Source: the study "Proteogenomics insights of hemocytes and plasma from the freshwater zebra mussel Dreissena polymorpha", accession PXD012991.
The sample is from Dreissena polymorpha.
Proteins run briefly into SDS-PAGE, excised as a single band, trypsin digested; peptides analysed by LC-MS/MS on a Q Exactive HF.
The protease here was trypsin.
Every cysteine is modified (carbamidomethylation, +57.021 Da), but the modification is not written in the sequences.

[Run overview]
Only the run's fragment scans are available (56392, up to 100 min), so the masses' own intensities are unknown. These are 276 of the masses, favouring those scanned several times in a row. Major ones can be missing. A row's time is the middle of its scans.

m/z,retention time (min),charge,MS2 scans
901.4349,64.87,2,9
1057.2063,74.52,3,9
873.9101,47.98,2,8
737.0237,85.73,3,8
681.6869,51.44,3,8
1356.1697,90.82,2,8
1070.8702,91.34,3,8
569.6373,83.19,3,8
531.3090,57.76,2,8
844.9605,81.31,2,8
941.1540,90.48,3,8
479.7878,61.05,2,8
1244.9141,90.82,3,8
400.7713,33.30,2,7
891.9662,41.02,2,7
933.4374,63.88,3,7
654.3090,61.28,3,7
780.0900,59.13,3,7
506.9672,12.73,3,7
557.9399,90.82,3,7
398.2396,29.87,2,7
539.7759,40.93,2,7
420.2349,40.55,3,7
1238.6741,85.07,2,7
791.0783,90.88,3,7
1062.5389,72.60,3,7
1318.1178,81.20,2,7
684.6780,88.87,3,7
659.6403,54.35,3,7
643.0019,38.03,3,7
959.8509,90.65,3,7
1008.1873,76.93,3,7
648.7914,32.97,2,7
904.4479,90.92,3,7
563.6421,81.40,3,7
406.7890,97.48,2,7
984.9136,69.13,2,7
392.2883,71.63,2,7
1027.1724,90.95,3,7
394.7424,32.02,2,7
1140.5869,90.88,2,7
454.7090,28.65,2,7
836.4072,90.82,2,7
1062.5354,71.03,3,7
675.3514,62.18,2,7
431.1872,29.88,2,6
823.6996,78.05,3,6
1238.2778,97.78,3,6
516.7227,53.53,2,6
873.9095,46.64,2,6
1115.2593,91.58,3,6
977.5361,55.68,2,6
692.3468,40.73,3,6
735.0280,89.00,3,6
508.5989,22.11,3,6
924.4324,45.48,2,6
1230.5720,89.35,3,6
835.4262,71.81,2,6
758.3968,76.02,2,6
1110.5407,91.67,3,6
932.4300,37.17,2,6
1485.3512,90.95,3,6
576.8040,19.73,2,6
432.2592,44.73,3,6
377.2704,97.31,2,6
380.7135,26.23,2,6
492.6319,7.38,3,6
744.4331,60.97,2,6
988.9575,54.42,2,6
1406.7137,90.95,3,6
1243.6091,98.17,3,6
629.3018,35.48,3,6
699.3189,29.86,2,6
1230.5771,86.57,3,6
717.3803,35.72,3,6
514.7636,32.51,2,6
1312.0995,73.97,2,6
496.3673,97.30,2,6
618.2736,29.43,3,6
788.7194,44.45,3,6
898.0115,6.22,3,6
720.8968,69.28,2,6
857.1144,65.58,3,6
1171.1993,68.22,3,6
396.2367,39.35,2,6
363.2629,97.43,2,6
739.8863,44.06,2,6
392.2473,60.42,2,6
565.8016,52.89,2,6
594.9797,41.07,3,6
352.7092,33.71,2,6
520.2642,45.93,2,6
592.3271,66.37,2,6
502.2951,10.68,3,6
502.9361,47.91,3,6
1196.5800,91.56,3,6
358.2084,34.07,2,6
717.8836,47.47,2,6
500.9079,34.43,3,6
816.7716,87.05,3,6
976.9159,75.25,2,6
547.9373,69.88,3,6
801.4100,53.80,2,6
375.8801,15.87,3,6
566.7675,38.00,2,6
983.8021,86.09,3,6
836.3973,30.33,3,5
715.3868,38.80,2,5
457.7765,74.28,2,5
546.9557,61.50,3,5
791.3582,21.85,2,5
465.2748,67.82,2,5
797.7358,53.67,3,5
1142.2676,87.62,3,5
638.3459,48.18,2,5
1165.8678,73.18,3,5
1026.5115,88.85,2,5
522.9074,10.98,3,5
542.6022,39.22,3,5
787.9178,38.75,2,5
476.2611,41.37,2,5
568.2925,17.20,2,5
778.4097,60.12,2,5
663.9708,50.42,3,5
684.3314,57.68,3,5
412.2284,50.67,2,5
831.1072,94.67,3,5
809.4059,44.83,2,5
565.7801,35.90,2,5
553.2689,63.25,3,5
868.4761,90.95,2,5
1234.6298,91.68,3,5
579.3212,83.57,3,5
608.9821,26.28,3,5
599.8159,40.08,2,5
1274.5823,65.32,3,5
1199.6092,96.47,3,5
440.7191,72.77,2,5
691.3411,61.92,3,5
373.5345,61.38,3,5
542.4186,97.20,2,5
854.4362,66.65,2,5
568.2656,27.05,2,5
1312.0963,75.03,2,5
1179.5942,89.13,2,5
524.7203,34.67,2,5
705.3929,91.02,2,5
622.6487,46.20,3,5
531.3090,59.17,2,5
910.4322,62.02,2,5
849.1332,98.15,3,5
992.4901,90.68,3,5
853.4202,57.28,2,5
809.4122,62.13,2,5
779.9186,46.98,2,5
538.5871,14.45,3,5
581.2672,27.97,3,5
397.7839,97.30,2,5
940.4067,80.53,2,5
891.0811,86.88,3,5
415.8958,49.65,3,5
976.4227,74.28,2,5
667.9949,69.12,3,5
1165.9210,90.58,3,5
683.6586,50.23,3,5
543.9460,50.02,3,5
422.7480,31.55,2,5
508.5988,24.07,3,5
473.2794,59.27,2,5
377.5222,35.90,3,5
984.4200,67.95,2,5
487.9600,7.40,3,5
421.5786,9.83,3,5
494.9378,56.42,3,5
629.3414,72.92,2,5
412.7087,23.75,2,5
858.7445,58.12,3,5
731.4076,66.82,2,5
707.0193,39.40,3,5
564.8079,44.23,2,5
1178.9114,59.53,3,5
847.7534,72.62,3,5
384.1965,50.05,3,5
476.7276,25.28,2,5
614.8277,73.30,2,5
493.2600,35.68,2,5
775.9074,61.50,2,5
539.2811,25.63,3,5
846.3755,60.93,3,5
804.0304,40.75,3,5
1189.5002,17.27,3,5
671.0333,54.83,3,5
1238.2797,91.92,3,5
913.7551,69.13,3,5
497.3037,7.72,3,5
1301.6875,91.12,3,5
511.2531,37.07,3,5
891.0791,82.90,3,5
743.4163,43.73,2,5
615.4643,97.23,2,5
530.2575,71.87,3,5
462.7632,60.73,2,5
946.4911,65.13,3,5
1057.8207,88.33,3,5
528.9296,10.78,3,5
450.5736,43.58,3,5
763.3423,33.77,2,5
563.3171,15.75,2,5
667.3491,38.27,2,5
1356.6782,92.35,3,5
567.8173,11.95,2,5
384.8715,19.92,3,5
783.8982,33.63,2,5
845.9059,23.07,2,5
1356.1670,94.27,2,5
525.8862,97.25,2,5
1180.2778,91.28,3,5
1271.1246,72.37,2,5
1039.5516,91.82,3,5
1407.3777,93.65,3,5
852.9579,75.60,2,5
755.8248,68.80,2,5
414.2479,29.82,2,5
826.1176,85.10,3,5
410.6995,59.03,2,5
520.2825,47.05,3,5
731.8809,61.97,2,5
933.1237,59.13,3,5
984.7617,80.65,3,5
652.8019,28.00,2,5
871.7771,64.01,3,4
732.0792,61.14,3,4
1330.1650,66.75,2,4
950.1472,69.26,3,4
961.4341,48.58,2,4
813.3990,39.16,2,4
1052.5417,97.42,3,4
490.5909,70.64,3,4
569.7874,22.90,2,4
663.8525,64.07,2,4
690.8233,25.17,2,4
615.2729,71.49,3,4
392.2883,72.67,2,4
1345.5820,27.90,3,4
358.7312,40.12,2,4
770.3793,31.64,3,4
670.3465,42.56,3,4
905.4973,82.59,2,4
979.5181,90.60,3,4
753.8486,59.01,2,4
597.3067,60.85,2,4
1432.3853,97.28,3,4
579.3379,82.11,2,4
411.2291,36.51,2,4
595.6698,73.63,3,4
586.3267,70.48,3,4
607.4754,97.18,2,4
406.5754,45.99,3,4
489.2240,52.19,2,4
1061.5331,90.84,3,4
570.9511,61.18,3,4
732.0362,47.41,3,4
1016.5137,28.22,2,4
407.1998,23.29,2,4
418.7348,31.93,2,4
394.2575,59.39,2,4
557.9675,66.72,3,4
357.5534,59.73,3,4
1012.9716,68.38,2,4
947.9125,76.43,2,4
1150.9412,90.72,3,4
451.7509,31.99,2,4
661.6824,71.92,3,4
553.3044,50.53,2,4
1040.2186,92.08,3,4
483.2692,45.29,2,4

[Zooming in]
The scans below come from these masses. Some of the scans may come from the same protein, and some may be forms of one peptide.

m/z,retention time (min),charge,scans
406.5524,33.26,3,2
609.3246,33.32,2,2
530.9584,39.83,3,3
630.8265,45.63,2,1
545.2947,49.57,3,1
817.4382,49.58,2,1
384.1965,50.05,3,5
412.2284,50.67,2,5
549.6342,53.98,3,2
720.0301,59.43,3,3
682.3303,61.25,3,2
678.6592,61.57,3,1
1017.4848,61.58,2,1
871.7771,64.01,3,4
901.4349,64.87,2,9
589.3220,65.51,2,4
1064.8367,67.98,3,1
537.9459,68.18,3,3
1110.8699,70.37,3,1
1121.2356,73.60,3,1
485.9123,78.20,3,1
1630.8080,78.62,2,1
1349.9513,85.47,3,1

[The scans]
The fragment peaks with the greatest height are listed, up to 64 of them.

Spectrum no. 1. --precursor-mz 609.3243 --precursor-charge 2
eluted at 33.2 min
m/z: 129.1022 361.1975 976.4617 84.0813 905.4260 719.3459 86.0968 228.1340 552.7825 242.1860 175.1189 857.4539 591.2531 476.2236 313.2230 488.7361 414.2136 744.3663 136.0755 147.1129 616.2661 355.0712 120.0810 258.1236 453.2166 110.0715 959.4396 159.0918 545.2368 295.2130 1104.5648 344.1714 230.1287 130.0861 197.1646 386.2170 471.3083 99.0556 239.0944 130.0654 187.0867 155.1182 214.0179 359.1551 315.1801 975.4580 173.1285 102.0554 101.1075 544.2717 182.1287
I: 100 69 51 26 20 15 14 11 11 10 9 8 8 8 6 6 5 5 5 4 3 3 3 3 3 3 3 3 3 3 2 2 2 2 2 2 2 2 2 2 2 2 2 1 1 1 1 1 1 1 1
Peak assignments: 175.12 = y1 +R | 361.20 = y2 +W | 476.22 = y3 +D | 591.25 = y4 +D | 719.35 = y5 +K | 905.43 = y6 +W | 453.22 = y6^2+ | 976.46 = y7 +A | 488.74 = y7^2+ | 1104.56 = y8 +K | 552.78 = y8^2+ | 242.19 = b2 +IK | 313.22 = b3 +A | 857.45 = b7 | 344.17 = y2-NH3 | 959.44 = y7-NH3 | 544.27 = y8-NH3^2+ | 295.21 = b3-H2O | 230.13 = AW-CO internal | 258.12 = AW internal | 315.18 = WK internal | 359.16 = KDD internal | 386.22 = KAW internal | 545.24 = WKDD internal | 84.08 = K-NH3 immonium | 86.10 = L/I immonium | 101.11 = K immonium | 159.09 = W immonium
Peptide: IKAWKDDWR
Match probability: 99%
Source protein: Jacalin-type lectin domain-containing protein (DPMN_032081, A0A9D4M163)

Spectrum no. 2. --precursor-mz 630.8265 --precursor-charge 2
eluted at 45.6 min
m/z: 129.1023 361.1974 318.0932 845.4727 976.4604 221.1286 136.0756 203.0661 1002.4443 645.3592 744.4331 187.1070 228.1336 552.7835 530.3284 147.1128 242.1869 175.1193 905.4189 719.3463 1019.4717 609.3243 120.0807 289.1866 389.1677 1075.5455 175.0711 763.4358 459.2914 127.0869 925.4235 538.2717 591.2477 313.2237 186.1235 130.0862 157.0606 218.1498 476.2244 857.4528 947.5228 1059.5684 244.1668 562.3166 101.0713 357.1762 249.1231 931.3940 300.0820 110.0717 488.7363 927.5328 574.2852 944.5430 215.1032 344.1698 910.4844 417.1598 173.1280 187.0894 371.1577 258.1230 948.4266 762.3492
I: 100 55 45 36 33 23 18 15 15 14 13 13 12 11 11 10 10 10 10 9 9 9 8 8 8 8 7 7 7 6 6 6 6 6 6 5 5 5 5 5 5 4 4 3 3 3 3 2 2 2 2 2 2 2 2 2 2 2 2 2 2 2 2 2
Relative to scan 1, the neutral mass is about 43.00 Da heavier. Shared peaks include scan 1's b2, b3, y1, y2, y3 and y4. Moved by the same mass, divided by the ion's charge: scan 1's y5 to 762.35, y6 to 948.43, y7 to 1019.47, y8^2+ to 574.29.
Peak assignments: 175.12 = y1 +R | 361.20 = y2 +W | 476.22 = y3 +D | 591.25 = y4 +D | 762.35 = y5 +K[+43.0058] | 948.43 = y6 +W | 1019.47 = y7 +A | 574.29 = y8^2+ +K | 242.19 = b2 +IK | 313.22 = b3 +A | 344.17 = y2-NH3 | 931.39 = y6-NH3 | 1002.44 = y7-NH3
Peptide: IKAWK[+43.0058]DDWR
Match probability: 85%
Source protein: Jacalin-type lectin domain-containing protein (DPMN_032081, A0A9D4M163)

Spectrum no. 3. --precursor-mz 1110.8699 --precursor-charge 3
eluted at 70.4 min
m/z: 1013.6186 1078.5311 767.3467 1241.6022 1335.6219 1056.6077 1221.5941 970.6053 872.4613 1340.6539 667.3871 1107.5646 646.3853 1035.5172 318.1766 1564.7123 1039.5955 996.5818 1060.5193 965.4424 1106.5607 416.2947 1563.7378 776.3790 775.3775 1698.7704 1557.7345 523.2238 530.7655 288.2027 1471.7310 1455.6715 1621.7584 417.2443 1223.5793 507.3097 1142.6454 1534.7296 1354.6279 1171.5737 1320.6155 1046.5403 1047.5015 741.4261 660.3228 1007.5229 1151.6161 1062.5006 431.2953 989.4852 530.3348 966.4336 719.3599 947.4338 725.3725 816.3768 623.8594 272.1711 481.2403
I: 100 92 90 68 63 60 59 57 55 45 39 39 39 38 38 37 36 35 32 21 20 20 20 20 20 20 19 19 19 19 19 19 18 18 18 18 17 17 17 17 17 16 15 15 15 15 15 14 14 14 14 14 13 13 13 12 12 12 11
Peak assignments: 318.18 = y3 +NGK | 417.24 = y4 +V | 530.33 = y5 +L | 667.39 = y6 +H | 1171.57 = y10 | 1534.73 = y13 +YEA | 741.43 = b7 | 872.46 = b8 +M | 1035.52 = b9 +Y | 1106.56 = b10 +A | 1221.59 = b11 +D | 1335.62 = b12 +N | 1563.74 = b14 +ID | 1354.63 = y12-NH3 | 1107.56 = b10 iso1
Peptide: RILGEATMYADNIDTEYEADM[+15.9949]ELHLVNGK via the M+3 peak
Match probability: 90%
Source protein: Jacalin-type lectin domain-containing protein (DPMN_032081, A0A9D4M163)

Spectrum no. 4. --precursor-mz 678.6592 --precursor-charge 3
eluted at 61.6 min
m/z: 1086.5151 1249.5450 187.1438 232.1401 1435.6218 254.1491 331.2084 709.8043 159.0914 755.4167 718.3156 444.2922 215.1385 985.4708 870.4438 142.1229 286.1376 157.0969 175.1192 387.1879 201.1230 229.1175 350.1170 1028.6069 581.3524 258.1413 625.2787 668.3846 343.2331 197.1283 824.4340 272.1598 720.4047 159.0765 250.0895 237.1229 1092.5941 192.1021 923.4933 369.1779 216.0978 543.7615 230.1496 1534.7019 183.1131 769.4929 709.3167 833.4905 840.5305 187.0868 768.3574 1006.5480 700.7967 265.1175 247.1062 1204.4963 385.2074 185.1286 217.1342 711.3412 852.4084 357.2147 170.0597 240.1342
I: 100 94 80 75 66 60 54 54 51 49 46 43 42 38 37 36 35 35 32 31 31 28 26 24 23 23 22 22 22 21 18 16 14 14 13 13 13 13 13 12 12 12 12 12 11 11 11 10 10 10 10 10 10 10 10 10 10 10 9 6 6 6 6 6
Peak assignments: 175.12 = y1 +R | 232.14 = y2 +G | 331.21 = y3 +V | 444.29 = y4 +L | 581.35 = y5 +H | 668.38 = y6 +S | 755.42 = y7 +S | 870.44 = y8 +D | 985.47 = y9 +D | 1086.52 = y10 +T | 543.76 = y10^2+ | 1249.55 = y11 +M[+31.9898] | 625.28 = y11^2+ | 1435.62 = y12 +W | 718.32 = y12^2+ | 1534.70 = y13 +V | 215.14 = b2 +IT | 272.16 = b3 +G | 709.32 = y12-H2O^2+ | 709.80 = y12-NH3^2+ | 197.13 = b2-H2O | 254.15 = b3-H2O | 187.14 = a2 | 157.10 = GV internal | 159.08 = TG internal | 201.12 = VE-CO internal | 229.12 = VE internal | 286.14 = GVE internal | 350.12 = WM[+31.9898] internal | 385.21 = GVEV internal | 387.19 = TGVE internal | 159.09 = W immonium
Peptide: ITGVEVWM[+31.9898]TDDSSHLVGR
Match probability: 90%
Source protein: Jacalin-type lectin domain-containing protein (DPMN_032081, A0A9D4M163)

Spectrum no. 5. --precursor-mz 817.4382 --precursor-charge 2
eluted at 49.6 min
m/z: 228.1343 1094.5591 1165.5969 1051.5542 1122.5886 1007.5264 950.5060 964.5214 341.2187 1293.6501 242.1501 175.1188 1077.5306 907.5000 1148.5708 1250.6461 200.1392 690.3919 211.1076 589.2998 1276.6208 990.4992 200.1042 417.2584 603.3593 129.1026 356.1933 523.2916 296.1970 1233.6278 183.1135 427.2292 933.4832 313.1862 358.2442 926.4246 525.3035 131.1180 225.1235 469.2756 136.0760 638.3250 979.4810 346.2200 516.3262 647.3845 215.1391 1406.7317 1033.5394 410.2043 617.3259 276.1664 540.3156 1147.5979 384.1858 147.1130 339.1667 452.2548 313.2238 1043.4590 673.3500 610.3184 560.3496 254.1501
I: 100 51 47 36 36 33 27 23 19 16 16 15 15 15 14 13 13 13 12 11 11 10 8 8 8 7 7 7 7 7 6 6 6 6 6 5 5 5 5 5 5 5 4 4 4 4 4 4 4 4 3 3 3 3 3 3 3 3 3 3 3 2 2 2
Peak assignments: 175.12 = y1 +R | 346.22 = y2 +K[+43.0058] | 417.26 = y3 +A | 516.33 = y4 +V | 603.36 = y5 +S | 690.39 = y6 +S | 427.23 = y7^2+ +Y | 950.51 = y8 +P | 1007.53 = y9 +G | 1094.56 = y10 +S | 1165.60 = y11 +A | 1293.65 = y12 +Q | 1406.73 = y13 +I | 228.13 = b2 +LN | 341.22 = b3 +I | 469.28 = b4 +Q | 540.32 = b5 +A | 933.48 = y8-NH3 | 990.50 = y9-NH3 | 1077.53 = y10-NH3 | 1148.57 = y11-NH3 | 1276.62 = y12-NH3 | 638.33 = y12-H2O^2+ | 211.11 = b2-NH3 | 452.25 = b4-NH3 | 523.29 = b5-NH3 | 610.32 = b6-NH3 | 200.14 = a2 | 313.22 = a3 | 200.10 = QA internal | 242.15 = IQ internal | 313.19 = IQA internal | 356.19 = NIQ internal | 136.08 = Y immonium
Peptide: LNIQASGPYSSVAK[+43.0058]R
Match probability: 90%
Source protein: Jacalin-type lectin domain-containing protein (DPMN_032081, A0A9D4M163)

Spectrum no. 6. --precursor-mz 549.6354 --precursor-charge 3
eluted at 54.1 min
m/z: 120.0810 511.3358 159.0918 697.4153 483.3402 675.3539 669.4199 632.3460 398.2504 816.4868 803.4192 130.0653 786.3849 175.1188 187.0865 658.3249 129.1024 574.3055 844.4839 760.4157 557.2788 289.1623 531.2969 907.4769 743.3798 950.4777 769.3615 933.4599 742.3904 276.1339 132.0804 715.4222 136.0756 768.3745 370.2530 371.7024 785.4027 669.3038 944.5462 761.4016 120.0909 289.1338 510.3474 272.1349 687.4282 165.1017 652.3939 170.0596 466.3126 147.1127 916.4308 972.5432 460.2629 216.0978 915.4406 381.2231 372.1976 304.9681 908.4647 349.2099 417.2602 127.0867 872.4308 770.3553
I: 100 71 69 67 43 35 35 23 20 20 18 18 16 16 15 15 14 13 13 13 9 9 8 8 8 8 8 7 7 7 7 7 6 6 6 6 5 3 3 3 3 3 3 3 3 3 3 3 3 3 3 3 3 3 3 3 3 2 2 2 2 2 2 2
Peak assignments: 175.12 = y1 +R | 289.16 = y2 +N | 460.26 = y3 +K[+43.0058] | 574.31 = y4 +N | 675.35 = y5 +T | 803.42 = y6 +Q | 950.48 = y7 +F | 398.25 = b4 | 511.34 = b5 +I | 697.42 = b6 +W | 349.21 = b6^2+ | 844.48 = b7 +F | 972.54 = b8 +Q | 272.13 = y2-NH3 | 557.28 = y4-NH3 | 658.32 = y5-NH3 | 785.40 = y6-H2O | 786.38 = y6-NH3 | 933.46 = y7-NH3 | 127.09 = b2-NH3^2+ | 381.22 = b4-NH3 | 483.34 = a5 | 669.42 = a6 | 816.49 = a7 | 944.55 = a8 | 216.10 = TN internal | 276.13 = FQ internal | 120.08 = F immonium | 159.09 = W immonium
Peptide: RLGAIWFQTNK[+43.0058]NR
Match probability: 90%
Source protein: Jacalin-type lectin domain-containing protein (DPMN_032081, A0A9D4M163)

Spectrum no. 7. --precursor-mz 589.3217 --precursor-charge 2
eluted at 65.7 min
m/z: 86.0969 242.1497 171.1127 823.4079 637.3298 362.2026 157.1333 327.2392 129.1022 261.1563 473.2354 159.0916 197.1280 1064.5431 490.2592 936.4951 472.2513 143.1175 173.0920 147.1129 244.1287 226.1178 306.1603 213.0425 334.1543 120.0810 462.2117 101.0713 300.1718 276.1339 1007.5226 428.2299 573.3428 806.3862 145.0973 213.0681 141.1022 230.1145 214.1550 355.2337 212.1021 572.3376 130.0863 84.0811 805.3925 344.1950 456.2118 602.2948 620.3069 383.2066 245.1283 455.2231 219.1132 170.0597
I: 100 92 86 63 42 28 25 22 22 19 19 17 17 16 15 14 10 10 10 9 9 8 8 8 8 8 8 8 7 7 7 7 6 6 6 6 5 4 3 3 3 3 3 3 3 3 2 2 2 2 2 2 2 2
Peak assignments: 147.11 = y1 +K | 261.16 = y2 +N | 362.20 = y3 +T | 490.26 = y4 +Q | 637.33 = y5 +F | 823.41 = y6 +W | 936.50 = y7 +I | 1007.52 = y8 +A | 1064.54 = y9 +G | 171.11 = b2 +LG | 242.15 = b3 +A | 355.23 = b4 +I | 129.10 = y1-H2O | 130.09 = y1-NH3 | 244.13 = y2-NH3 | 344.20 = y3-H2O | 472.25 = y4-H2O | 473.24 = y4-NH3 | 620.31 = y5-NH3 | 805.39 = y6-H2O | 806.39 = y6-NH3 | 143.12 = a2 | 214.16 = a3 | 327.24 = a4 | 212.10 = QT-H2O internal | 230.11 = QT internal | 276.13 = FQ internal | 300.17 = IW internal | 306.16 = WF-CO internal | 334.15 = WF internal | 428.23 = GAIW internal | 462.21 = WFQ internal | 84.08 = K-NH3 immonium | 86.10 = L/I immonium | 101.07 = Q immonium | 120.08 = F immonium | 159.09 = W immonium
Peptide: LGAIWFQTNK
Match probability: 99%
Source protein: Jacalin-type lectin domain-containing protein (DPMN_032081, A0A9D4M163)

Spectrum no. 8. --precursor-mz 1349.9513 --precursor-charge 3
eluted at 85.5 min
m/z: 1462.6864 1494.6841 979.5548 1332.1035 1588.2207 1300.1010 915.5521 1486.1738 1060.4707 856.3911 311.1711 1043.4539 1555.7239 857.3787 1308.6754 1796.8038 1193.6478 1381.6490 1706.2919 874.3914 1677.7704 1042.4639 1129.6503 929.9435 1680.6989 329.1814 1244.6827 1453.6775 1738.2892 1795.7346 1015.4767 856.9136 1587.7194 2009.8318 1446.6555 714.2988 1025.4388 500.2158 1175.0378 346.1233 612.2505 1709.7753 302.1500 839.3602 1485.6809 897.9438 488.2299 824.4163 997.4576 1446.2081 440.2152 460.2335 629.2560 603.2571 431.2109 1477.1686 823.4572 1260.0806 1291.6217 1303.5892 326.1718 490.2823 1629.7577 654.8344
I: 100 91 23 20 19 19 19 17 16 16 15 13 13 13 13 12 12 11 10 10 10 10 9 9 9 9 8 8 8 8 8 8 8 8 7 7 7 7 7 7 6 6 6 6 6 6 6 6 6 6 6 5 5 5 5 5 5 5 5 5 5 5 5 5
Peak assignments: 823.46 = y7 | 979.55 = y8 +R | 490.28 = y8^2+ | 1193.65 = y10 +VD | 1308.68 = y11 +D | 654.83 = y11^2+ | 856.39 = y16^2+ | 929.94 = y17^2+ +F | 1175.04 = y21^2+ | 1260.08 = y23^2+ +GI | 1303.59 = y24^2+ +S | 1332.10 = y25^2+ +G | 1381.65 = y26^2+ +V | 1494.68 = y28^2+ +PE | 1587.72 = y29^2+ +W | 1709.78 = y31^2+ +PF | 1738.29 = y32^2+ +G | 329.18 = b3 +NLT | 874.39 = b8 | 1060.47 = b9 +W | 915.55 = y8-CH4SO | 1129.65 = y10-CH4SO | 1291.62 = y11-NH3 | 1462.69 = y13-H2O | 897.94 = y17-CH4SO^2+ | 1300.10 = y25-CH4SO^2+ | 1485.68 = y28-H2O^2+ | 1486.17 = y28-NH3^2+ | 1555.72 = y29-CH4SO^2+ | 1706.29 = y32-CH4SO^2+ | 311.17 = b3-H2O | 440.22 = b4-H2O | 612.25 = b6-H2O | 857.38 = b8-NH3 | 1042.46 = b9-H2O | 1043.45 = b9-NH3 | 302.15 = GPF internal | 326.17 = PEV internal | 346.12 = TED internal | 431.21 = PFW internal | 488.23 = GPFW internal | 1588.22 = y29^2+ iso1
Peptide: NLTEDGPFWPEVGSGICCGIFGSSGDDVDRLGFAM[+15.9949]LR
Match probability: 90%
Source protein: Jacalin-type lectin domain-containing protein (DPMN_032081, A0A9D4M163)

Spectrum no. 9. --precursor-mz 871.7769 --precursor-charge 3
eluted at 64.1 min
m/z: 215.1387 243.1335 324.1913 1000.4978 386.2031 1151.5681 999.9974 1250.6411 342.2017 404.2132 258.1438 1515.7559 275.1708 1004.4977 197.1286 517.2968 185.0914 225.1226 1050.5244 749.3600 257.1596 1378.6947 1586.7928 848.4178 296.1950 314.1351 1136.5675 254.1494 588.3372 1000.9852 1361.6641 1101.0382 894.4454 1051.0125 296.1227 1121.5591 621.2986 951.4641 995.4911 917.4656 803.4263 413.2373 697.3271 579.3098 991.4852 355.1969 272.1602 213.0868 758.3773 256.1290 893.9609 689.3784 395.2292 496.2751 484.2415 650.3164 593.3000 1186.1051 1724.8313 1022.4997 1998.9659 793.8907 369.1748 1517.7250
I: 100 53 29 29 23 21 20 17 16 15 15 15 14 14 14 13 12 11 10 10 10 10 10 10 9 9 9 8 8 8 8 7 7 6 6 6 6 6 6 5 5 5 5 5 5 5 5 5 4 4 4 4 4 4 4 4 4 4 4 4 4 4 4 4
Peak assignments: 275.17 = y2 +QK | 404.21 = y3 +E | 517.30 = y4 +I | 588.34 = y5 +A | 689.38 = y6 +T | 803.43 = y7 +N | 917.47 = y8 +N | 1004.50 = y9 +S | 1151.57 = y10 +F | 1250.64 = y11 +V | 1378.69 = y12 +Q | 1515.76 = y13 +H | 758.38 = y13^2+ | 1586.79 = y14 +A | 793.89 = y14^2+ | 893.96 = y16^2+ +TV | 951.46 = y17^2+ +D | 1998.97 = y18 +P | 1000.00 = y18^2+ | 1050.52 = y19^2+ +T | 1101.04 = y20^2+ +T | 1136.57 = y21^2+ +A | 1186.11 = y22^2+ +V | 243.13 = b2 +EI | 342.20 = b3 +V | 413.24 = b4 +A | 257.16 = y2-H2O | 258.14 = y2-NH3 | 386.20 = y3-H2O | 1361.66 = y12-NH3 | 991.49 = y18-NH3^2+ | 225.12 = b2-H2O | 324.19 = b3-H2O | 395.23 = b4-H2O | 496.28 = b5-H2O | 215.14 = a2 | 185.09 = PD-CO internal | 213.09 = PD internal | 254.15 = VAT-H2O internal | 272.16 = VAT internal | 296.12 = TPD-H2O internal | 314.14 = TPD internal | 484.24 = PDTVA internal | 621.30 = PDTVAH internal | 1000.50 = y18^2+ iso1
Peptide: EIVATTPDTVAHQVFSNNTAIEQK
Match probability: 99%
Source protein: Jacalin-type lectin domain-containing protein (DPMN_032081, A0A9D4M163)

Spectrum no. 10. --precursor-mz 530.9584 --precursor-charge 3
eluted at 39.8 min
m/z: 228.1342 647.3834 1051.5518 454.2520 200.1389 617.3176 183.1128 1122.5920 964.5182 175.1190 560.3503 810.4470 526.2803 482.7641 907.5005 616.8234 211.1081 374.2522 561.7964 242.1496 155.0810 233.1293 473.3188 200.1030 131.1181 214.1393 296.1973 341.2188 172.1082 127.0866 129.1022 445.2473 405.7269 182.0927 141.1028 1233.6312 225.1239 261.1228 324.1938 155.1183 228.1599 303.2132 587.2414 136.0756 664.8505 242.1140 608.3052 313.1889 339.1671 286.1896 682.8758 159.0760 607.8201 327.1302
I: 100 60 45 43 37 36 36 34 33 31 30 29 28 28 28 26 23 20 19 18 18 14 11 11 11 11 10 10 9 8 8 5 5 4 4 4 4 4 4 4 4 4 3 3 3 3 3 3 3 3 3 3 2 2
Against scan 5, this peptide measures about 43.01 Da lighter. Shared peaks include scan 5's b2, b3 and y1. Shifted by that mass: that scan's y2 to 303.21, y3 to 374.25, y4 to 473.32, y5 to 560.35, y6 to 647.38.
Peak assignments: 175.12 = y1 +R | 303.21 = y2 +K | 374.25 = y3 +A | 473.32 = y4 +V | 560.35 = y5 +S | 647.38 = y6 +S | 324.19 = y6^2+ | 810.45 = y7 +Y | 405.73 = y7^2+ | 907.50 = y8 +P | 454.25 = y8^2+ | 964.52 = y9 +G | 482.76 = y9^2+ | 1051.55 = y10 +S | 526.28 = y10^2+ | 1122.59 = y11 +A | 561.80 = y11^2+ | 228.13 = b2 +LN | 341.22 = b3 +I | 286.19 = y2-NH3 | 445.25 = y8-H2O^2+ | 1233.63 = y12-NH3 | 616.82 = y12-H2O^2+ | 617.32 = y12-NH3^2+ | 211.11 = b2-NH3 | 200.14 = a2 | 127.09 = GP-CO internal | 155.08 = GP internal | 159.08 = AS internal | 172.11 = QA-CO internal | 200.10 = QA internal | 233.13 = PY-CO internal | 242.11 = SGP internal | 242.15 = IQ internal | 261.12 = PY internal | 313.19 = IQA internal | 136.08 = Y immonium
Peptide: LNIQASGPYSSVAKR
Match probability: 99%
Source protein: Jacalin-type lectin domain-containing protein (DPMN_032081, A0A9D4M163)

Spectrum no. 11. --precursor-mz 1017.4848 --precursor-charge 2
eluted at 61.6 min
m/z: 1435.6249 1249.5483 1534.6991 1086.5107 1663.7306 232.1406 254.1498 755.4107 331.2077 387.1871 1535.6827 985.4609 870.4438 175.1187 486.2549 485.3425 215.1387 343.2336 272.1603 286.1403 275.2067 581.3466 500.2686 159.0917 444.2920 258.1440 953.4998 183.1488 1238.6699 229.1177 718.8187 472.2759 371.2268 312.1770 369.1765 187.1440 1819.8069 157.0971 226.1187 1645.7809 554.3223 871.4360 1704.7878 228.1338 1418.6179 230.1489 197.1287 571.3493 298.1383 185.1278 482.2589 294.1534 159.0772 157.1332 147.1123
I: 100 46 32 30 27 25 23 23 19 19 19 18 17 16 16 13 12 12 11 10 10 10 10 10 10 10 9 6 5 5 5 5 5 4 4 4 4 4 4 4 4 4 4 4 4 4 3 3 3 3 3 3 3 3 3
Same neutral mass as scan 4, at another charge and at about the same time. Shared peaks include scan 4's y5, y7, y8, y9, y10, y11, y12 and y13.
Peak assignments: 175.12 = y1 +R | 232.14 = y2 +G | 331.21 = y3 +V | 444.29 = y4 +L | 581.35 = y5 +H | 755.41 = y7 +SS | 870.44 = y8 +D | 985.46 = y9 +D | 1086.51 = y10 +T | 1249.55 = y11 +M[+31.9898] | 1435.62 = y12 +W | 1534.70 = y13 +V | 1663.73 = y14 +E | 1819.81 = y16 +GV | 215.14 = b2 +IT | 272.16 = b3 +G | 371.23 = b4 +V | 500.27 = b5 +E | 1418.62 = y12-NH3 | 197.13 = b2-H2O | 254.15 = b3-H2O | 482.26 = b5-H2O | 187.14 = a2 | 343.23 = a4 | 472.28 = a5 | 157.10 = GV internal | 159.08 = TG internal | 229.12 = VE internal | 258.14 = TGV internal | 286.14 = GVE internal | 387.19 = TGVE internal | 159.09 = W immonium
Peptide: ITGVEVWM[+31.9898]TDDSSHLVGR
Match probability: 75%
Close rivals: ITGVEVW[+31.9898]MTDDSSHLVGR (15%)
Source protein: Jacalin-type lectin domain-containing protein (DPMN_032081, A0A9D4M163)

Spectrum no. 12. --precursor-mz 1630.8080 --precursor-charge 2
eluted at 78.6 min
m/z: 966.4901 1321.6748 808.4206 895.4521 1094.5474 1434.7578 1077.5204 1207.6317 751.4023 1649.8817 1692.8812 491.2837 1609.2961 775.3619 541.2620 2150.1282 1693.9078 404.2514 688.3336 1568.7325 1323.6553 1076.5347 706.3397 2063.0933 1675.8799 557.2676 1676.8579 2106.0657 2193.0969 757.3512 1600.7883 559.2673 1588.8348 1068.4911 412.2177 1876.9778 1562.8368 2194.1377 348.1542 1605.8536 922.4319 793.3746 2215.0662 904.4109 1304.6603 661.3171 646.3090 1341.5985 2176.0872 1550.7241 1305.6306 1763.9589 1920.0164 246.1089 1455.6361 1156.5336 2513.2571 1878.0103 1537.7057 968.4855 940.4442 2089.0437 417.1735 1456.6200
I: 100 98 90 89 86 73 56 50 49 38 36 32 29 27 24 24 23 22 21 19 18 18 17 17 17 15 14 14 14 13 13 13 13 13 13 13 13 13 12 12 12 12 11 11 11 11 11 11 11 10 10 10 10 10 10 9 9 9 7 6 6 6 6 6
Peak assignments: 404.25 = y4 | 491.28 = y5 +S | 751.40 = y7 +PY | 808.42 = y8 +G | 895.45 = y9 +S | 966.49 = y10 +A | 1094.55 = y11 +Q | 1207.63 = y12 +I | 1321.67 = y13 +N | 1434.76 = y14 +L | 1605.85 = y15 +K[+43.0058] | 1692.88 = y16 +S | 1920.02 = y18 +NI | 2106.07 = y20 +GE | 2193.10 = y21 +S | 246.11 = b3 +TGS | 559.27 = b6 +LAE | 706.34 = b7 +F | 793.37 = b8 +S | 940.44 = b9 +F | 1068.49 = b10 +Q | 1341.60 = b13 +SGE | 1455.64 = b14 +N | 1568.73 = b15 +I | 1076.53 = y11-H2O | 1077.52 = y11-NH3 | 1304.66 = y13-NH3 | 1588.83 = y15-NH3 | 1675.88 = y16-NH3 | 2089.04 = y20-NH3 | 2176.09 = y21-NH3 | 412.22 = b5-H2O | 541.26 = b6-H2O | 688.33 = b7-H2O | 775.36 = b8-H2O | 922.43 = b9-H2O | 1550.72 = b15-H2O | 348.15 = AEF internal
Peptide: TGSLAEFSFQSGENISK[+43.0058]LNIQASGPYSSVAK
Match probability: 90%
Source protein: Jacalin-type lectin domain-containing protein (DPMN_032081, A0A9D4M163)

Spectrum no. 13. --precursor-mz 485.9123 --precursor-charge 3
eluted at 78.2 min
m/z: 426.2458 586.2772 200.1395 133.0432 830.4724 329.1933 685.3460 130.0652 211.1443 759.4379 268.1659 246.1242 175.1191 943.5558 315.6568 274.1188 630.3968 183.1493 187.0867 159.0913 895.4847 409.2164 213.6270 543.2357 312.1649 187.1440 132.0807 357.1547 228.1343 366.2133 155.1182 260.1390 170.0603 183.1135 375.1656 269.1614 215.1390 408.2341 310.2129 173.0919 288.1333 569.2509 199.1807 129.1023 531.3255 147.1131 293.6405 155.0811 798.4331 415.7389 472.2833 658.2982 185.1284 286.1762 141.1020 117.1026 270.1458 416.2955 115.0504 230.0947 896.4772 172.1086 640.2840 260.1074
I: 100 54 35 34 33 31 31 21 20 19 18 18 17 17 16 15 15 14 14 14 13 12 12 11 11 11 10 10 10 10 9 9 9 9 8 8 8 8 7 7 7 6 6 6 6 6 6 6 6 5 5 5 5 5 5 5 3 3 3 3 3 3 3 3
Peak assignments: 175.12 = y1 +R | 329.19 = y3 +PG | 426.25 = y4 +P | 213.63 = y4^2+ | 586.28 = y5 +C | 293.64 = y5^2+ | 685.35 = y6 +V | 798.43 = y7 +L | 895.48 = y8 +P | 274.12 = b2 +SW | 375.17 = b3 +T | 658.30 = b5 +WP | 312.16 = y3-NH3 | 408.23 = y4-H2O | 409.22 = y4-NH3 | 569.25 = y5-NH3 | 357.15 = b3-H2O | 543.24 = b4-H2O | 640.28 = b5-H2O | 246.12 = a2 | 155.08 = PG internal | 183.15 = PL-CO internal | 211.14 = PL internal | 260.11 = VC internal | 260.14 = WT-CO internal | 288.13 = WT internal | 310.21 = PLV internal | 133.04 = C(cam) immonium | 159.09 = W immonium
Peptide: SWTWPLVCPPGR
Match probability: 99%
Source protein: Jacalin-type lectin domain-containing protein (DPMN_032081, A0A9D4M163)

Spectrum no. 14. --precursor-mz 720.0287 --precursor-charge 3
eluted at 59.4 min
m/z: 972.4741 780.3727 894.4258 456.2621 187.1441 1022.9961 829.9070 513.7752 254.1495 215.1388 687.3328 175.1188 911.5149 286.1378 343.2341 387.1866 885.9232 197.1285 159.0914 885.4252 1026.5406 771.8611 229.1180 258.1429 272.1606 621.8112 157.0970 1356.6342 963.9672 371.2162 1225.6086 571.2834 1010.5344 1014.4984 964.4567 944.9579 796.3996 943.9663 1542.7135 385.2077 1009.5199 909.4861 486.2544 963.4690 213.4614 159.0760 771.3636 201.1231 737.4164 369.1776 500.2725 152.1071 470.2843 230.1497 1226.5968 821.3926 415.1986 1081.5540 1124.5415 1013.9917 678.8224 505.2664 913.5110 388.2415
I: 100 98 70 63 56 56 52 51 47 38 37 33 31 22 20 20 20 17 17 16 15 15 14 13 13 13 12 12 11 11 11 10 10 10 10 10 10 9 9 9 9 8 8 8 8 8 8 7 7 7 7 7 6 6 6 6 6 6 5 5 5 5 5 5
Against scan 4, this peptide measures about 124.11 Da heavier. The peaks in common include that scan's b2, b3 and y1. Moved by the same mass, divided by the ion's charge: scan 4's y11^2+ to 687.33 (y12^2+ here), y12^2+ to 780.37 (y13^2+ here).
Peak assignments: 175.12 = y1 +R | 388.24 = y3 +GR | 911.51 = y8 | 456.26 = y8^2+ | 1026.54 = y9 +D | 513.78 = y9^2+ | 571.28 = y10^2+ +D | 621.81 = y11^2+ +T | 687.33 = y12^2+ +M | 780.37 = y13^2+ +W | 829.91 = y14^2+ +V | 894.43 = y15^2+ +E | 943.97 = y16^2+ +V | 972.47 = y17^2+ +G | 1023.00 = y18^2+ +T | 215.14 = b2 +IT | 272.16 = b3 +G | 500.27 = b5 +VE | 885.92 = b16^2+ | 371.22 = y3-NH3 | 470.28 = y4-NH3 | 1009.52 = y9-NH3 | 505.27 = y9-NH3^2+ | 1124.54 = y10-NH3 | 1356.63 = y12-NH3 | 678.82 = y12-NH3^2+ | 1542.71 = y13-NH3 | 771.36 = y13-H2O^2+ | 771.86 = y13-NH3^2+ | 821.39 = y14-NH3^2+ | 885.43 = y15-H2O^2+ | 963.47 = y17-H2O^2+ | 963.97 = y17-NH3^2+ | 1013.99 = y18-H2O^2+ | 197.13 = b2-H2O | 254.15 = b3-H2O | 187.14 = a2 | 157.10 = GV internal | 159.08 = TG internal | 201.12 = VE-CO internal | 229.12 = VE internal | 258.14 = TGV internal | 286.14 = GVE internal | 385.21 = GVEV internal | 387.19 = TGVE internal | 415.20 = EVW internal | 159.09 = W immonium | 1014.50 = y18-H2O^2+ iso1
Peptide: ITGVEVWMTDDSSHLVGRR
Match probability: 99%
Source protein: Jacalin-type lectin domain-containing protein (DPMN_032081, A0A9D4M163)

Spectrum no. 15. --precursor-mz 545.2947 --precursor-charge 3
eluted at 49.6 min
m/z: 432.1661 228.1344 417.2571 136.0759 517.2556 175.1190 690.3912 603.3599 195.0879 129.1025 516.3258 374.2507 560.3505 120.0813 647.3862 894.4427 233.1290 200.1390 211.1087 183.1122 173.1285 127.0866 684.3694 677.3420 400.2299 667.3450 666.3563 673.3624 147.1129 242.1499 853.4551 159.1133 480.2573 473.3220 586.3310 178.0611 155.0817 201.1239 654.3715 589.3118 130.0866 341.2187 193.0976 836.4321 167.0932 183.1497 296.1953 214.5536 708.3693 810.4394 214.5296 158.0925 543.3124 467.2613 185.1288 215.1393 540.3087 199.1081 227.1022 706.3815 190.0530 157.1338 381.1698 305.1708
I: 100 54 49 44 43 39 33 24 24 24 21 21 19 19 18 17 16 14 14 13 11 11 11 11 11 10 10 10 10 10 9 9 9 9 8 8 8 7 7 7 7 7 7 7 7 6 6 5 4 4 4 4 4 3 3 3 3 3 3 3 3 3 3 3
The same neutral mass as scan 5, at another charge and at about the same time. Recurring here: that scan's b2, b3, y1, y3, y4, y5 and y6.
Peak assignments: 175.12 = y1 +R | 417.26 = y3 +AK[+43.0058] | 516.33 = y4 +V | 603.36 = y5 +S | 690.39 = y6 +S | 853.46 = y7 +Y | 228.13 = b2 +LN | 341.22 = b3 +I | 684.37 = b7 | 158.09 = y1-NH3 | 400.23 = y3-NH3 | 586.33 = y5-NH3 | 673.36 = y6-NH3 | 836.43 = y7-NH3 | 211.11 = b2-NH3 | 666.36 = b7-H2O | 667.35 = b7-NH3 | 200.14 = a2 | 127.09 = GP-CO internal | 155.08 = GP internal | 242.15 = IQ internal | 136.08 = Y immonium
Peptide: LNIQASGPYSSVAK[+43.0058]R
Match probability: 90%
Source protein: Jacalin-type lectin domain-containing protein (DPMN_032081, A0A9D4M163)

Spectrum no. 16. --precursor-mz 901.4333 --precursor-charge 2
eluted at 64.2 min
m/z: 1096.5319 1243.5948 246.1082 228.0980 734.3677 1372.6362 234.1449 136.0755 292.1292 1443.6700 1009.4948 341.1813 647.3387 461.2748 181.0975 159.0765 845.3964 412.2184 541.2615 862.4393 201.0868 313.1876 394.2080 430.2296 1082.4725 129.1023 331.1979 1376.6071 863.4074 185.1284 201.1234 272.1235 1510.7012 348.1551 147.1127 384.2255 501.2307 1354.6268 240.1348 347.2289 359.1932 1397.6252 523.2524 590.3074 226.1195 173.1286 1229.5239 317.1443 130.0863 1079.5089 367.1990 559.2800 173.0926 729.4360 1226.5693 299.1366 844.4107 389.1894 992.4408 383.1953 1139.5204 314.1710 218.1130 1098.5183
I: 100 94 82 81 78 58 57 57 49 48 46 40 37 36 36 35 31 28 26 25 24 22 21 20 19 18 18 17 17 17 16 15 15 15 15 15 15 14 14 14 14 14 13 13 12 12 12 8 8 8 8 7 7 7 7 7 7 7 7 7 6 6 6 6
Peak assignments: 147.11 = y1 +K | 234.14 = y2 +S | 347.23 = y3 +I | 461.27 = y4 +N | 647.34 = y6 +GE | 734.37 = y7 +S | 1009.49 = y9 +FQ | 1096.53 = y10 +S | 1243.59 = y11 +F | 1372.64 = y12 +E | 1443.67 = y13 +A | 159.08 = b2 +TG | 246.11 = b3 +S | 359.19 = b4 +L | 430.23 = b5 +A | 129.10 = y1-H2O | 130.09 = y1-NH3 | 844.41 = y8-H2O | 845.40 = y8-NH3 | 1079.51 = y10-NH3 | 1226.57 = y11-NH3 | 1354.63 = y12-H2O | 228.10 = b3-H2O | 341.18 = b4-H2O | 412.22 = b5-H2O | 541.26 = b6-H2O | 218.11 = a3 | 331.20 = a4 | 173.09 = AE-CO internal | 173.13 = SL-CO internal | 185.13 = LA internal | 201.09 = AE internal | 201.12 = SL internal | 314.17 = LAE internal | 348.16 = AEF internal
Peptide: TGSLAEFSFQSGENISK
Match probability: 99%
Source protein: Jacalin-type lectin domain-containing protein (DPMN_032081, A0A9D4M163)

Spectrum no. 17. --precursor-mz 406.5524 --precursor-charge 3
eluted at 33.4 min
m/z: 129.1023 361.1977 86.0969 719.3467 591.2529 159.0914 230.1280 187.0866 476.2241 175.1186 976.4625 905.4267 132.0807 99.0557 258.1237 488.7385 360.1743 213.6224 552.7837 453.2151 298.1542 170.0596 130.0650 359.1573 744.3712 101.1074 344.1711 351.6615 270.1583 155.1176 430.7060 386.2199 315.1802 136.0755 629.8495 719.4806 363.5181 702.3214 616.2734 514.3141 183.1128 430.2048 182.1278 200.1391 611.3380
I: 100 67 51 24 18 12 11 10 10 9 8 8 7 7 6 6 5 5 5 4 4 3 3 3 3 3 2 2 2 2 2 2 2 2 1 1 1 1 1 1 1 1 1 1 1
Same neutral mass as scan 1, at another charge and at about the same time. The peaks in common include that scan's y3, y4, y5, y6, y6^2+, y7, y7^2+ and y8^2+.
Peak assignments: 175.12 = y1 +R | 361.20 = y2 +W | 476.22 = y3 +D | 591.25 = y4 +D | 719.35 = y5 +K | 360.17 = y5^2+ | 905.43 = y6 +W | 453.22 = y6^2+ | 976.46 = y7 +A | 488.74 = y7^2+ | 552.78 = y8^2+ +K | 344.17 = y2-NH3 | 702.32 = y5-NH3 | 351.66 = y5-NH3^2+ | 200.14 = KA internal | 230.13 = AW-CO internal | 258.12 = AW internal | 315.18 = WK internal | 359.16 = KDD internal | 386.22 = KAW internal | 430.20 = WKD internal | 514.31 = KAWK internal | 86.10 = L/I immonium | 101.11 = K immonium | 159.09 = W immonium
Peptide: IKAWKDDWR
Match probability: 99%
Source protein: Jacalin-type lectin domain-containing protein (DPMN_032081, A0A9D4M163)

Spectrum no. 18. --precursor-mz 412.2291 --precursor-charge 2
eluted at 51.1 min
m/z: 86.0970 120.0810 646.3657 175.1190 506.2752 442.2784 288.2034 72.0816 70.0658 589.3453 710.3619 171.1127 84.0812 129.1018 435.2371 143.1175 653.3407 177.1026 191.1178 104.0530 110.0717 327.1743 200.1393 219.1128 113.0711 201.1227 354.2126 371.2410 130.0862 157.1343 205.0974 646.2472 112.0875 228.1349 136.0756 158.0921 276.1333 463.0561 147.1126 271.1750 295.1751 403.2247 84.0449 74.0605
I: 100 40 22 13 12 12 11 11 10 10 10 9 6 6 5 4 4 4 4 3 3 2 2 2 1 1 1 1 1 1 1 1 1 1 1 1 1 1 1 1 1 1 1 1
Peak assignments: 175.12 = y1 +R | 288.20 = y2 +L | 435.24 = y3 +M[+15.9949] | 506.28 = y4 +A | 653.34 = y5 +F | 327.17 = y5^2+ | 710.36 = y6 +G | 171.11 = b2 +LG | 158.09 = y1-NH3 | 271.18 = y2-NH3 | 371.24 = y3-CH4SO | 442.28 = y4-CH4SO | 589.35 = y5-CH4SO | 295.18 = y5-CH4SO^2+ | 646.37 = y6-CH4SO | 143.12 = a2 | 403.22 = parent-H2O^2+ | 177.10 = GF-CO internal | 191.12 = FA-CO internal | 205.10 = GF internal | 219.11 = FA internal | 276.13 = GFA internal | 86.10 = L/I immonium | 104.05 = M immonium | 112.09 = R-NH3 immonium | 120.08 = F immonium
Peptide: LGFAM[+15.9949]LR
Match probability: 99%
Source protein: Jacalin-type lectin domain-containing protein (DPMN_032081, A0A9D4M163)

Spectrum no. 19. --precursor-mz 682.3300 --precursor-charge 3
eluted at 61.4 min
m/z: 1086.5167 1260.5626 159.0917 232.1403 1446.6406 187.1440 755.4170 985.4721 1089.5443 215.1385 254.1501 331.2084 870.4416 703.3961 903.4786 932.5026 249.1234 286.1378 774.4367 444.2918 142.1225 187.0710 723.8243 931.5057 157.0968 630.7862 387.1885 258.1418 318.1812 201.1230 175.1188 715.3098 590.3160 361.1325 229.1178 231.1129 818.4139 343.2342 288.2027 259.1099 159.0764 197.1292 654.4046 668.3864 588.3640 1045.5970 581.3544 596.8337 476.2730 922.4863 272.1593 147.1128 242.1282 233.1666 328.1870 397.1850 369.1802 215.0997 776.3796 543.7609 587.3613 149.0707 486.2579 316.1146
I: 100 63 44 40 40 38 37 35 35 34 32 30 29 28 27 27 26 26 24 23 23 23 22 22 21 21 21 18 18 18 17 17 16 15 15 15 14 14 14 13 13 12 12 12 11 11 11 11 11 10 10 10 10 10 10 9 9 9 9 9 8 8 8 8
Peak assignments: none made
Peptide: not identified

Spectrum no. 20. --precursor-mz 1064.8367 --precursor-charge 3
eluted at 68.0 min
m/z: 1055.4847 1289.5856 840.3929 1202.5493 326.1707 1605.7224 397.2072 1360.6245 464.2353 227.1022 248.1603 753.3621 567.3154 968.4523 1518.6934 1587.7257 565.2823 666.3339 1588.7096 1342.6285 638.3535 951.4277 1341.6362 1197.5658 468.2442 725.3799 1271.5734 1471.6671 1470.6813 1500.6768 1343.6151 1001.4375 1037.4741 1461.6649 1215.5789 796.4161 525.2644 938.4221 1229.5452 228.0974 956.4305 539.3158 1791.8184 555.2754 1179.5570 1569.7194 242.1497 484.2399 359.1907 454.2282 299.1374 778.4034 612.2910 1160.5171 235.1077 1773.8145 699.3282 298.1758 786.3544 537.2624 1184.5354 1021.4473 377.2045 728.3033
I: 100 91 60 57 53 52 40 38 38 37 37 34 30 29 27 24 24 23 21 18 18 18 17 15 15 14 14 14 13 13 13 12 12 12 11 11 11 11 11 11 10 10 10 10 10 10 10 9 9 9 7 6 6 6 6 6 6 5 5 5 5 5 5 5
Peak assignments: 248.16 = y2 +TK | 377.20 = y3 +E | 464.24 = y4 +S | 565.28 = y5 +T | 666.33 = y6 +T | 753.36 = y7 +S | 840.39 = y8 +S | 968.45 = y9 +Q | 1055.48 = y10 +S | 1202.55 = y11 +F | 1289.59 = y12 +S | 1360.62 = y13 +A | 1461.66 = y14 +T | 1518.69 = y15 +G | 1605.72 = y16 +S | 1791.82 = y18 +SV | 242.15 = b3 +AGI | 468.24 = b5 +PE | 567.32 = b6 +V | 638.35 = b7 +A | 725.38 = b8 +S | 796.42 = b9 +A | 1215.58 = b14 | 359.19 = y3-H2O | 951.43 = y9-NH3 | 1037.47 = y10-H2O | 1184.54 = y11-H2O | 1271.57 = y12-H2O | 1500.68 = y15-H2O | 1587.73 = y16-H2O | 1588.71 = y16-NH3 | 1773.81 = y18-H2O | 778.40 = b9-H2O | 1197.57 = b14-H2O | 1470.68 = b16-H2O | 539.32 = a6 | 227.10 = PE internal | 235.11 = SF internal | 326.17 = PEV internal | 397.21 = GIPE internal | 484.24 = PEVAS internal | 555.28 = PEVASA internal
Peptide: AGIPEVASAGSSSTWSVSGTASFSQSSTTSETK
Match probability: 99%
Source protein: Jacalin-type lectin domain-containing protein (DPMN_032081, A0A9D4M163)

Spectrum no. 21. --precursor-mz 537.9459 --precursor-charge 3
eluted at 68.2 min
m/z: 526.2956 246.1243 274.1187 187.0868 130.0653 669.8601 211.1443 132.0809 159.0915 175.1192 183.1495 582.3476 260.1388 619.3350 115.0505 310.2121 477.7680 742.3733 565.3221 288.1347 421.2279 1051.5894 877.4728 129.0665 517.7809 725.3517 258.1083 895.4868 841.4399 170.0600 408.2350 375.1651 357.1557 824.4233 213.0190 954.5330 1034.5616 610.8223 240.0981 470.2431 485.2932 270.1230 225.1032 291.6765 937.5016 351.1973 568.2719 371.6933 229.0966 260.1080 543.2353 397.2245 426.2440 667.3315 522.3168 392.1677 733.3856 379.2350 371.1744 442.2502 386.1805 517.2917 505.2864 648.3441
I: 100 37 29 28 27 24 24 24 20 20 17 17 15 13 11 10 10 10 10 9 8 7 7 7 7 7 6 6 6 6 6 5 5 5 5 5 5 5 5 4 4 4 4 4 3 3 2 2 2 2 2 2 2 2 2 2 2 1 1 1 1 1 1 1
Compared with scan 13, this peptide measures about 156.10 Da heavier. The peaks in common include scan 13's b2, b3 and y1. Shifted by that mass, divided by the ion's charge: that scan's y3 to 485.29 (y4 here), y4 to 582.35 (y5 here), y4^2+ to 291.68 (y5^2+ here), y5 to 742.37 (y6 here), y5^2+ to 371.69 (y6^2+ here).
Peak assignments: 175.12 = y1 +R | 485.29 = y4 +PGR | 582.35 = y5 +P | 291.68 = y5^2+ | 742.37 = y6 +C | 371.69 = y6^2+ | 841.44 = y7 +V | 421.23 = y7^2+ | 954.53 = y8 +L | 477.77 = y8^2+ | 1051.59 = y9 +P | 526.30 = y9^2+ | 619.34 = y10^2+ +W | 669.86 = y11^2+ +T | 274.12 = b2 +SW | 375.17 = b3 +T | 565.32 = y5-NH3 | 725.35 = y6-NH3 | 824.42 = y7-NH3 | 937.50 = y8-NH3 | 1034.56 = y9-NH3 | 517.78 = y9-NH3^2+ | 610.82 = y10-NH3^2+ | 357.16 = b3-H2O | 543.24 = b4-H2O | 246.12 = a2 | 183.15 = PL-CO internal | 211.14 = PL internal | 260.11 = VC internal | 260.14 = WT-CO internal | 270.12 = WT-H2O internal | 288.13 = WT internal | 310.21 = PLV internal | 397.22 = WPL internal | 408.24 = PPGR internal | 470.24 = PLVC internal | 159.09 = W immonium
Peptide: SWTWPLVCPPGRR
Match probability: 99%
Source protein: Jacalin-type lectin domain-containing protein (DPMN_032081, A0A9D4M163)

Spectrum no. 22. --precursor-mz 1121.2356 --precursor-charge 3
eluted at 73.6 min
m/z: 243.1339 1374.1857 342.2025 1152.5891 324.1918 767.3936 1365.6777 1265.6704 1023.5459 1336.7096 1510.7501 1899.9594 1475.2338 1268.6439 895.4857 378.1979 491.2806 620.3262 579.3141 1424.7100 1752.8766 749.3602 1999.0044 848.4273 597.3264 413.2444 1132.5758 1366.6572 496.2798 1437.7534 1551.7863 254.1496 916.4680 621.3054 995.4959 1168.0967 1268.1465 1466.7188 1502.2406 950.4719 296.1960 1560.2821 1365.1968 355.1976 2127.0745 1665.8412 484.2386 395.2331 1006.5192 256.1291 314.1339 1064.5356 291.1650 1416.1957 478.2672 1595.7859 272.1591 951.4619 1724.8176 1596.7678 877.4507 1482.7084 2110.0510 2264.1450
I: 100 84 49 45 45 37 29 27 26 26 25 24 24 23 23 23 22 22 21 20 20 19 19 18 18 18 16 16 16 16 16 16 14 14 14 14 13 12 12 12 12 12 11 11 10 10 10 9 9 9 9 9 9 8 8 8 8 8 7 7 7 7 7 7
Compared with scan 9, this peptide measures about 748.38 Da heavier. Shared peaks include scan 9's b2, b3 and b4. Moved by the same mass: that scan's y2 to 1023.55 (y9 here), y3 to 1152.59 (y10 here), y4 to 1265.67 (y11 here), y5 to 1336.71 (y12 here), y6 to 1437.75 (y13 here).
Peak assignments: 291.17 = y3 +GSK | 378.20 = y4 +S | 491.28 = y5 +L | 620.33 = y6 +E | 767.39 = y7 +F | 895.49 = y8 +K | 1023.55 = y9 +Q | 1152.59 = y10 +E | 1265.67 = y11 +I | 1336.71 = y12 +A | 1437.75 = y13 +T | 1551.79 = y14 +N | 1665.84 = y15 +N | 1752.88 = y16 +S | 1899.96 = y17 +F | 950.47 = y17^2+ | 1999.00 = y18 +V | 2127.07 = y19 +Q | 2264.15 = y20 +H | 1132.58 = y20^2+ | 1168.10 = y21^2+ +A | 1268.15 = y23^2+ +TV | 1374.19 = y25^2+ +PD | 1424.71 = y26^2+ +T | 1475.23 = y27^2+ +T | 1510.75 = y28^2+ +A | 1560.28 = y29^2+ +V | 243.13 = b2 +EI | 342.20 = b3 +V | 413.24 = b4 +A | 1006.52 = y9-NH3 | 2110.05 = y19-NH3 | 1365.68 = y25-NH3^2+ | 1416.20 = y26-NH3^2+ | 1466.72 = y27-NH3^2+ | 1502.24 = y28-NH3^2+ | 324.19 = b3-H2O | 395.23 = b4-H2O | 496.28 = b5-H2O | 597.33 = b6-H2O | 254.15 = VAT-H2O internal | 272.16 = VAT internal | 314.13 = TPD internal | 484.24 = PDTVA internal | 1268.64 = y23^2+ iso1
Peptide: EIVATTPDTVAHQVFSNNTAIEQKFELSGSK
Match probability: 99%
Source protein: Jacalin-type lectin domain-containing protein (DPMN_032081, A0A9D4M163)

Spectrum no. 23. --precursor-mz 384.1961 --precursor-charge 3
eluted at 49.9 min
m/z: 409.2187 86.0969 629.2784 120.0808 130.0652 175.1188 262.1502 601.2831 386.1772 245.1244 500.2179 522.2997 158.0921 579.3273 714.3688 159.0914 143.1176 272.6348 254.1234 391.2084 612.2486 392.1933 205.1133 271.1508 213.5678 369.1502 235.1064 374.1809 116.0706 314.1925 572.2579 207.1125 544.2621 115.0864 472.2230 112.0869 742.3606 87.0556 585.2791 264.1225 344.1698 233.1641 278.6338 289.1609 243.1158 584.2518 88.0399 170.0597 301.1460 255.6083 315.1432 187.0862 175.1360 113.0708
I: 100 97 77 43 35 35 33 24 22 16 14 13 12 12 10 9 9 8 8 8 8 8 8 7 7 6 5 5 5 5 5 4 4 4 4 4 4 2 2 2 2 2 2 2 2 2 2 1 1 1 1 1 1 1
Peak assignments: 175.12 = y1 +R | 262.15 = y2 +S | 409.22 = y3 +F | 205.11 = y3^2+ | 522.30 = y4 +I | 579.33 = y5 +G | 271.15 = b2 +NR | 386.18 = b3 +D | 572.26 = b4 +W | 629.28 = b5 +G | 315.14 = b5^2+ | 742.36 = b6 +I | 158.09 = y1-NH3 | 245.12 = y2-NH3 | 391.21 = y3-H2O | 392.19 = y3-NH3 | 254.12 = b2-NH3 | 369.15 = b3-NH3 | 612.25 = b5-NH3 | 87.06 = a1 | 544.26 = a4 | 601.28 = a5 | 714.37 = a6 | 207.11 = FS-CO internal | 235.11 = FS internal | 86.10 = L/I immonium | 88.04 = D immonium | 112.09 = R-NH3 immonium | 120.08 = F immonium | 159.09 = W immonium
Peptide: NRDWGIFSR
Match probability: 99%
Source protein: Jacalin-type lectin domain-containing protein (DPMN_032081, A0A9D4M163)

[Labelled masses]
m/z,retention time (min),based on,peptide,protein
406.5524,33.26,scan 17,IKAWKDDWR,Jacalin-type lectin domain-containing protein (A0A9D4M163)
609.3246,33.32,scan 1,IKAWKDDWR,Jacalin-type lectin domain-containing protein (A0A9D4M163)
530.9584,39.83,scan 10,LNIQASGPYSSVAKR,Jacalin-type lectin domain-containing protein (A0A9D4M163)
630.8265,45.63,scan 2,IKAWK[+43.0058]DDWR,Jacalin-type lectin domain-containing protein (A0A9D4M163)
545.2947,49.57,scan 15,LNIQASGPYSSVAK[+43.0058]R,Jacalin-type lectin domain-containing protein (A0A9D4M163)
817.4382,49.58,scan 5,LNIQASGPYSSVAK[+43.0058]R,Jacalin-type lectin domain-containing protein (A0A9D4M163)
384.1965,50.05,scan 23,NRDWGIFSR,Jacalin-type lectin domain-containing protein (A0A9D4M163)
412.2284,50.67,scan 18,LGFAM[+15.9949]LR,Jacalin-type lectin domain-containing protein (A0A9D4M163)
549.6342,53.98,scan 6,RLGAIWFQTNK[+43.0058]NR,Jacalin-type lectin domain-containing protein (A0A9D4M163)
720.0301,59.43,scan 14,ITGVEVWMTDDSSHLVGRR,Jacalin-type lectin domain-containing protein (A0A9D4M163)
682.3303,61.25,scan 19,unassigned,-
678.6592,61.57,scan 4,ITGVEVWM[+31.9898]TDDSSHLVGR,Jacalin-type lectin domain-containing protein (A0A9D4M163)
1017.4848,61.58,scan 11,ITGVEVWM[+31.9898]TDDSSHLVGR (site uncertain),Jacalin-type lectin domain-containing protein (A0A9D4M163)
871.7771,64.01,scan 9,EIVATTPDTVAHQVFSNNTAIEQK,Jacalin-type lectin domain-containing protein (A0A9D4M163)
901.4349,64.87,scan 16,TGSLAEFSFQSGENISK,Jacalin-type lectin domain-containing protein (A0A9D4M163)
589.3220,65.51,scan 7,LGAIWFQTNK,Jacalin-type lectin domain-containing protein (A0A9D4M163)
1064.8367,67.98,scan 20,AGIPEVASAGSSSTWSVSGTASFSQSSTTSETK,Jacalin-type lectin domain-containing protein (A0A9D4M163)
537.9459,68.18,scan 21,SWTWPLVCPPGRR,Jacalin-type lectin domain-containing protein (A0A9D4M163)
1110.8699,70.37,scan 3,RILGEATMYADNIDTEYEADM[+15.9949]ELHLVNGK via the M+3 peak,Jacalin-type lectin domain-containing protein (A0A9D4M163)
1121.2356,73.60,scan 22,EIVATTPDTVAHQVFSNNTAIEQKFELSGSK,Jacalin-type lectin domain-containing protein (A0A9D4M163)
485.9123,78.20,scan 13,SWTWPLVCPPGR,Jacalin-type lectin domain-containing protein (A0A9D4M163)
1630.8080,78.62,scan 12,TGSLAEFSFQSGENISK[+43.0058]LNIQASGPYSSVAK,Jacalin-type lectin domain-containing protein (A0A9D4M163)
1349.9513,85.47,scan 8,NLTEDGPFWPEVGSGICCGIFGSSGDDVDRLGFAM[+15.9949]LR,Jacalin-type lectin domain-containing protein (A0A9D4M163)

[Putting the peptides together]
- Scans 1, 2, 3, 4, 5, 6, 7, 8, 9, 10, 11, 12, 13, 14, 15, 16, 17, 18, 20, 21, 22 and 23: 17 peptides of Jacalin-type lectin domain-containing protein (DPMN_032081, A0A9D4M163). These scans cover residues 72-131, 133-189, 207-237 and 261-334 of its 365 residues.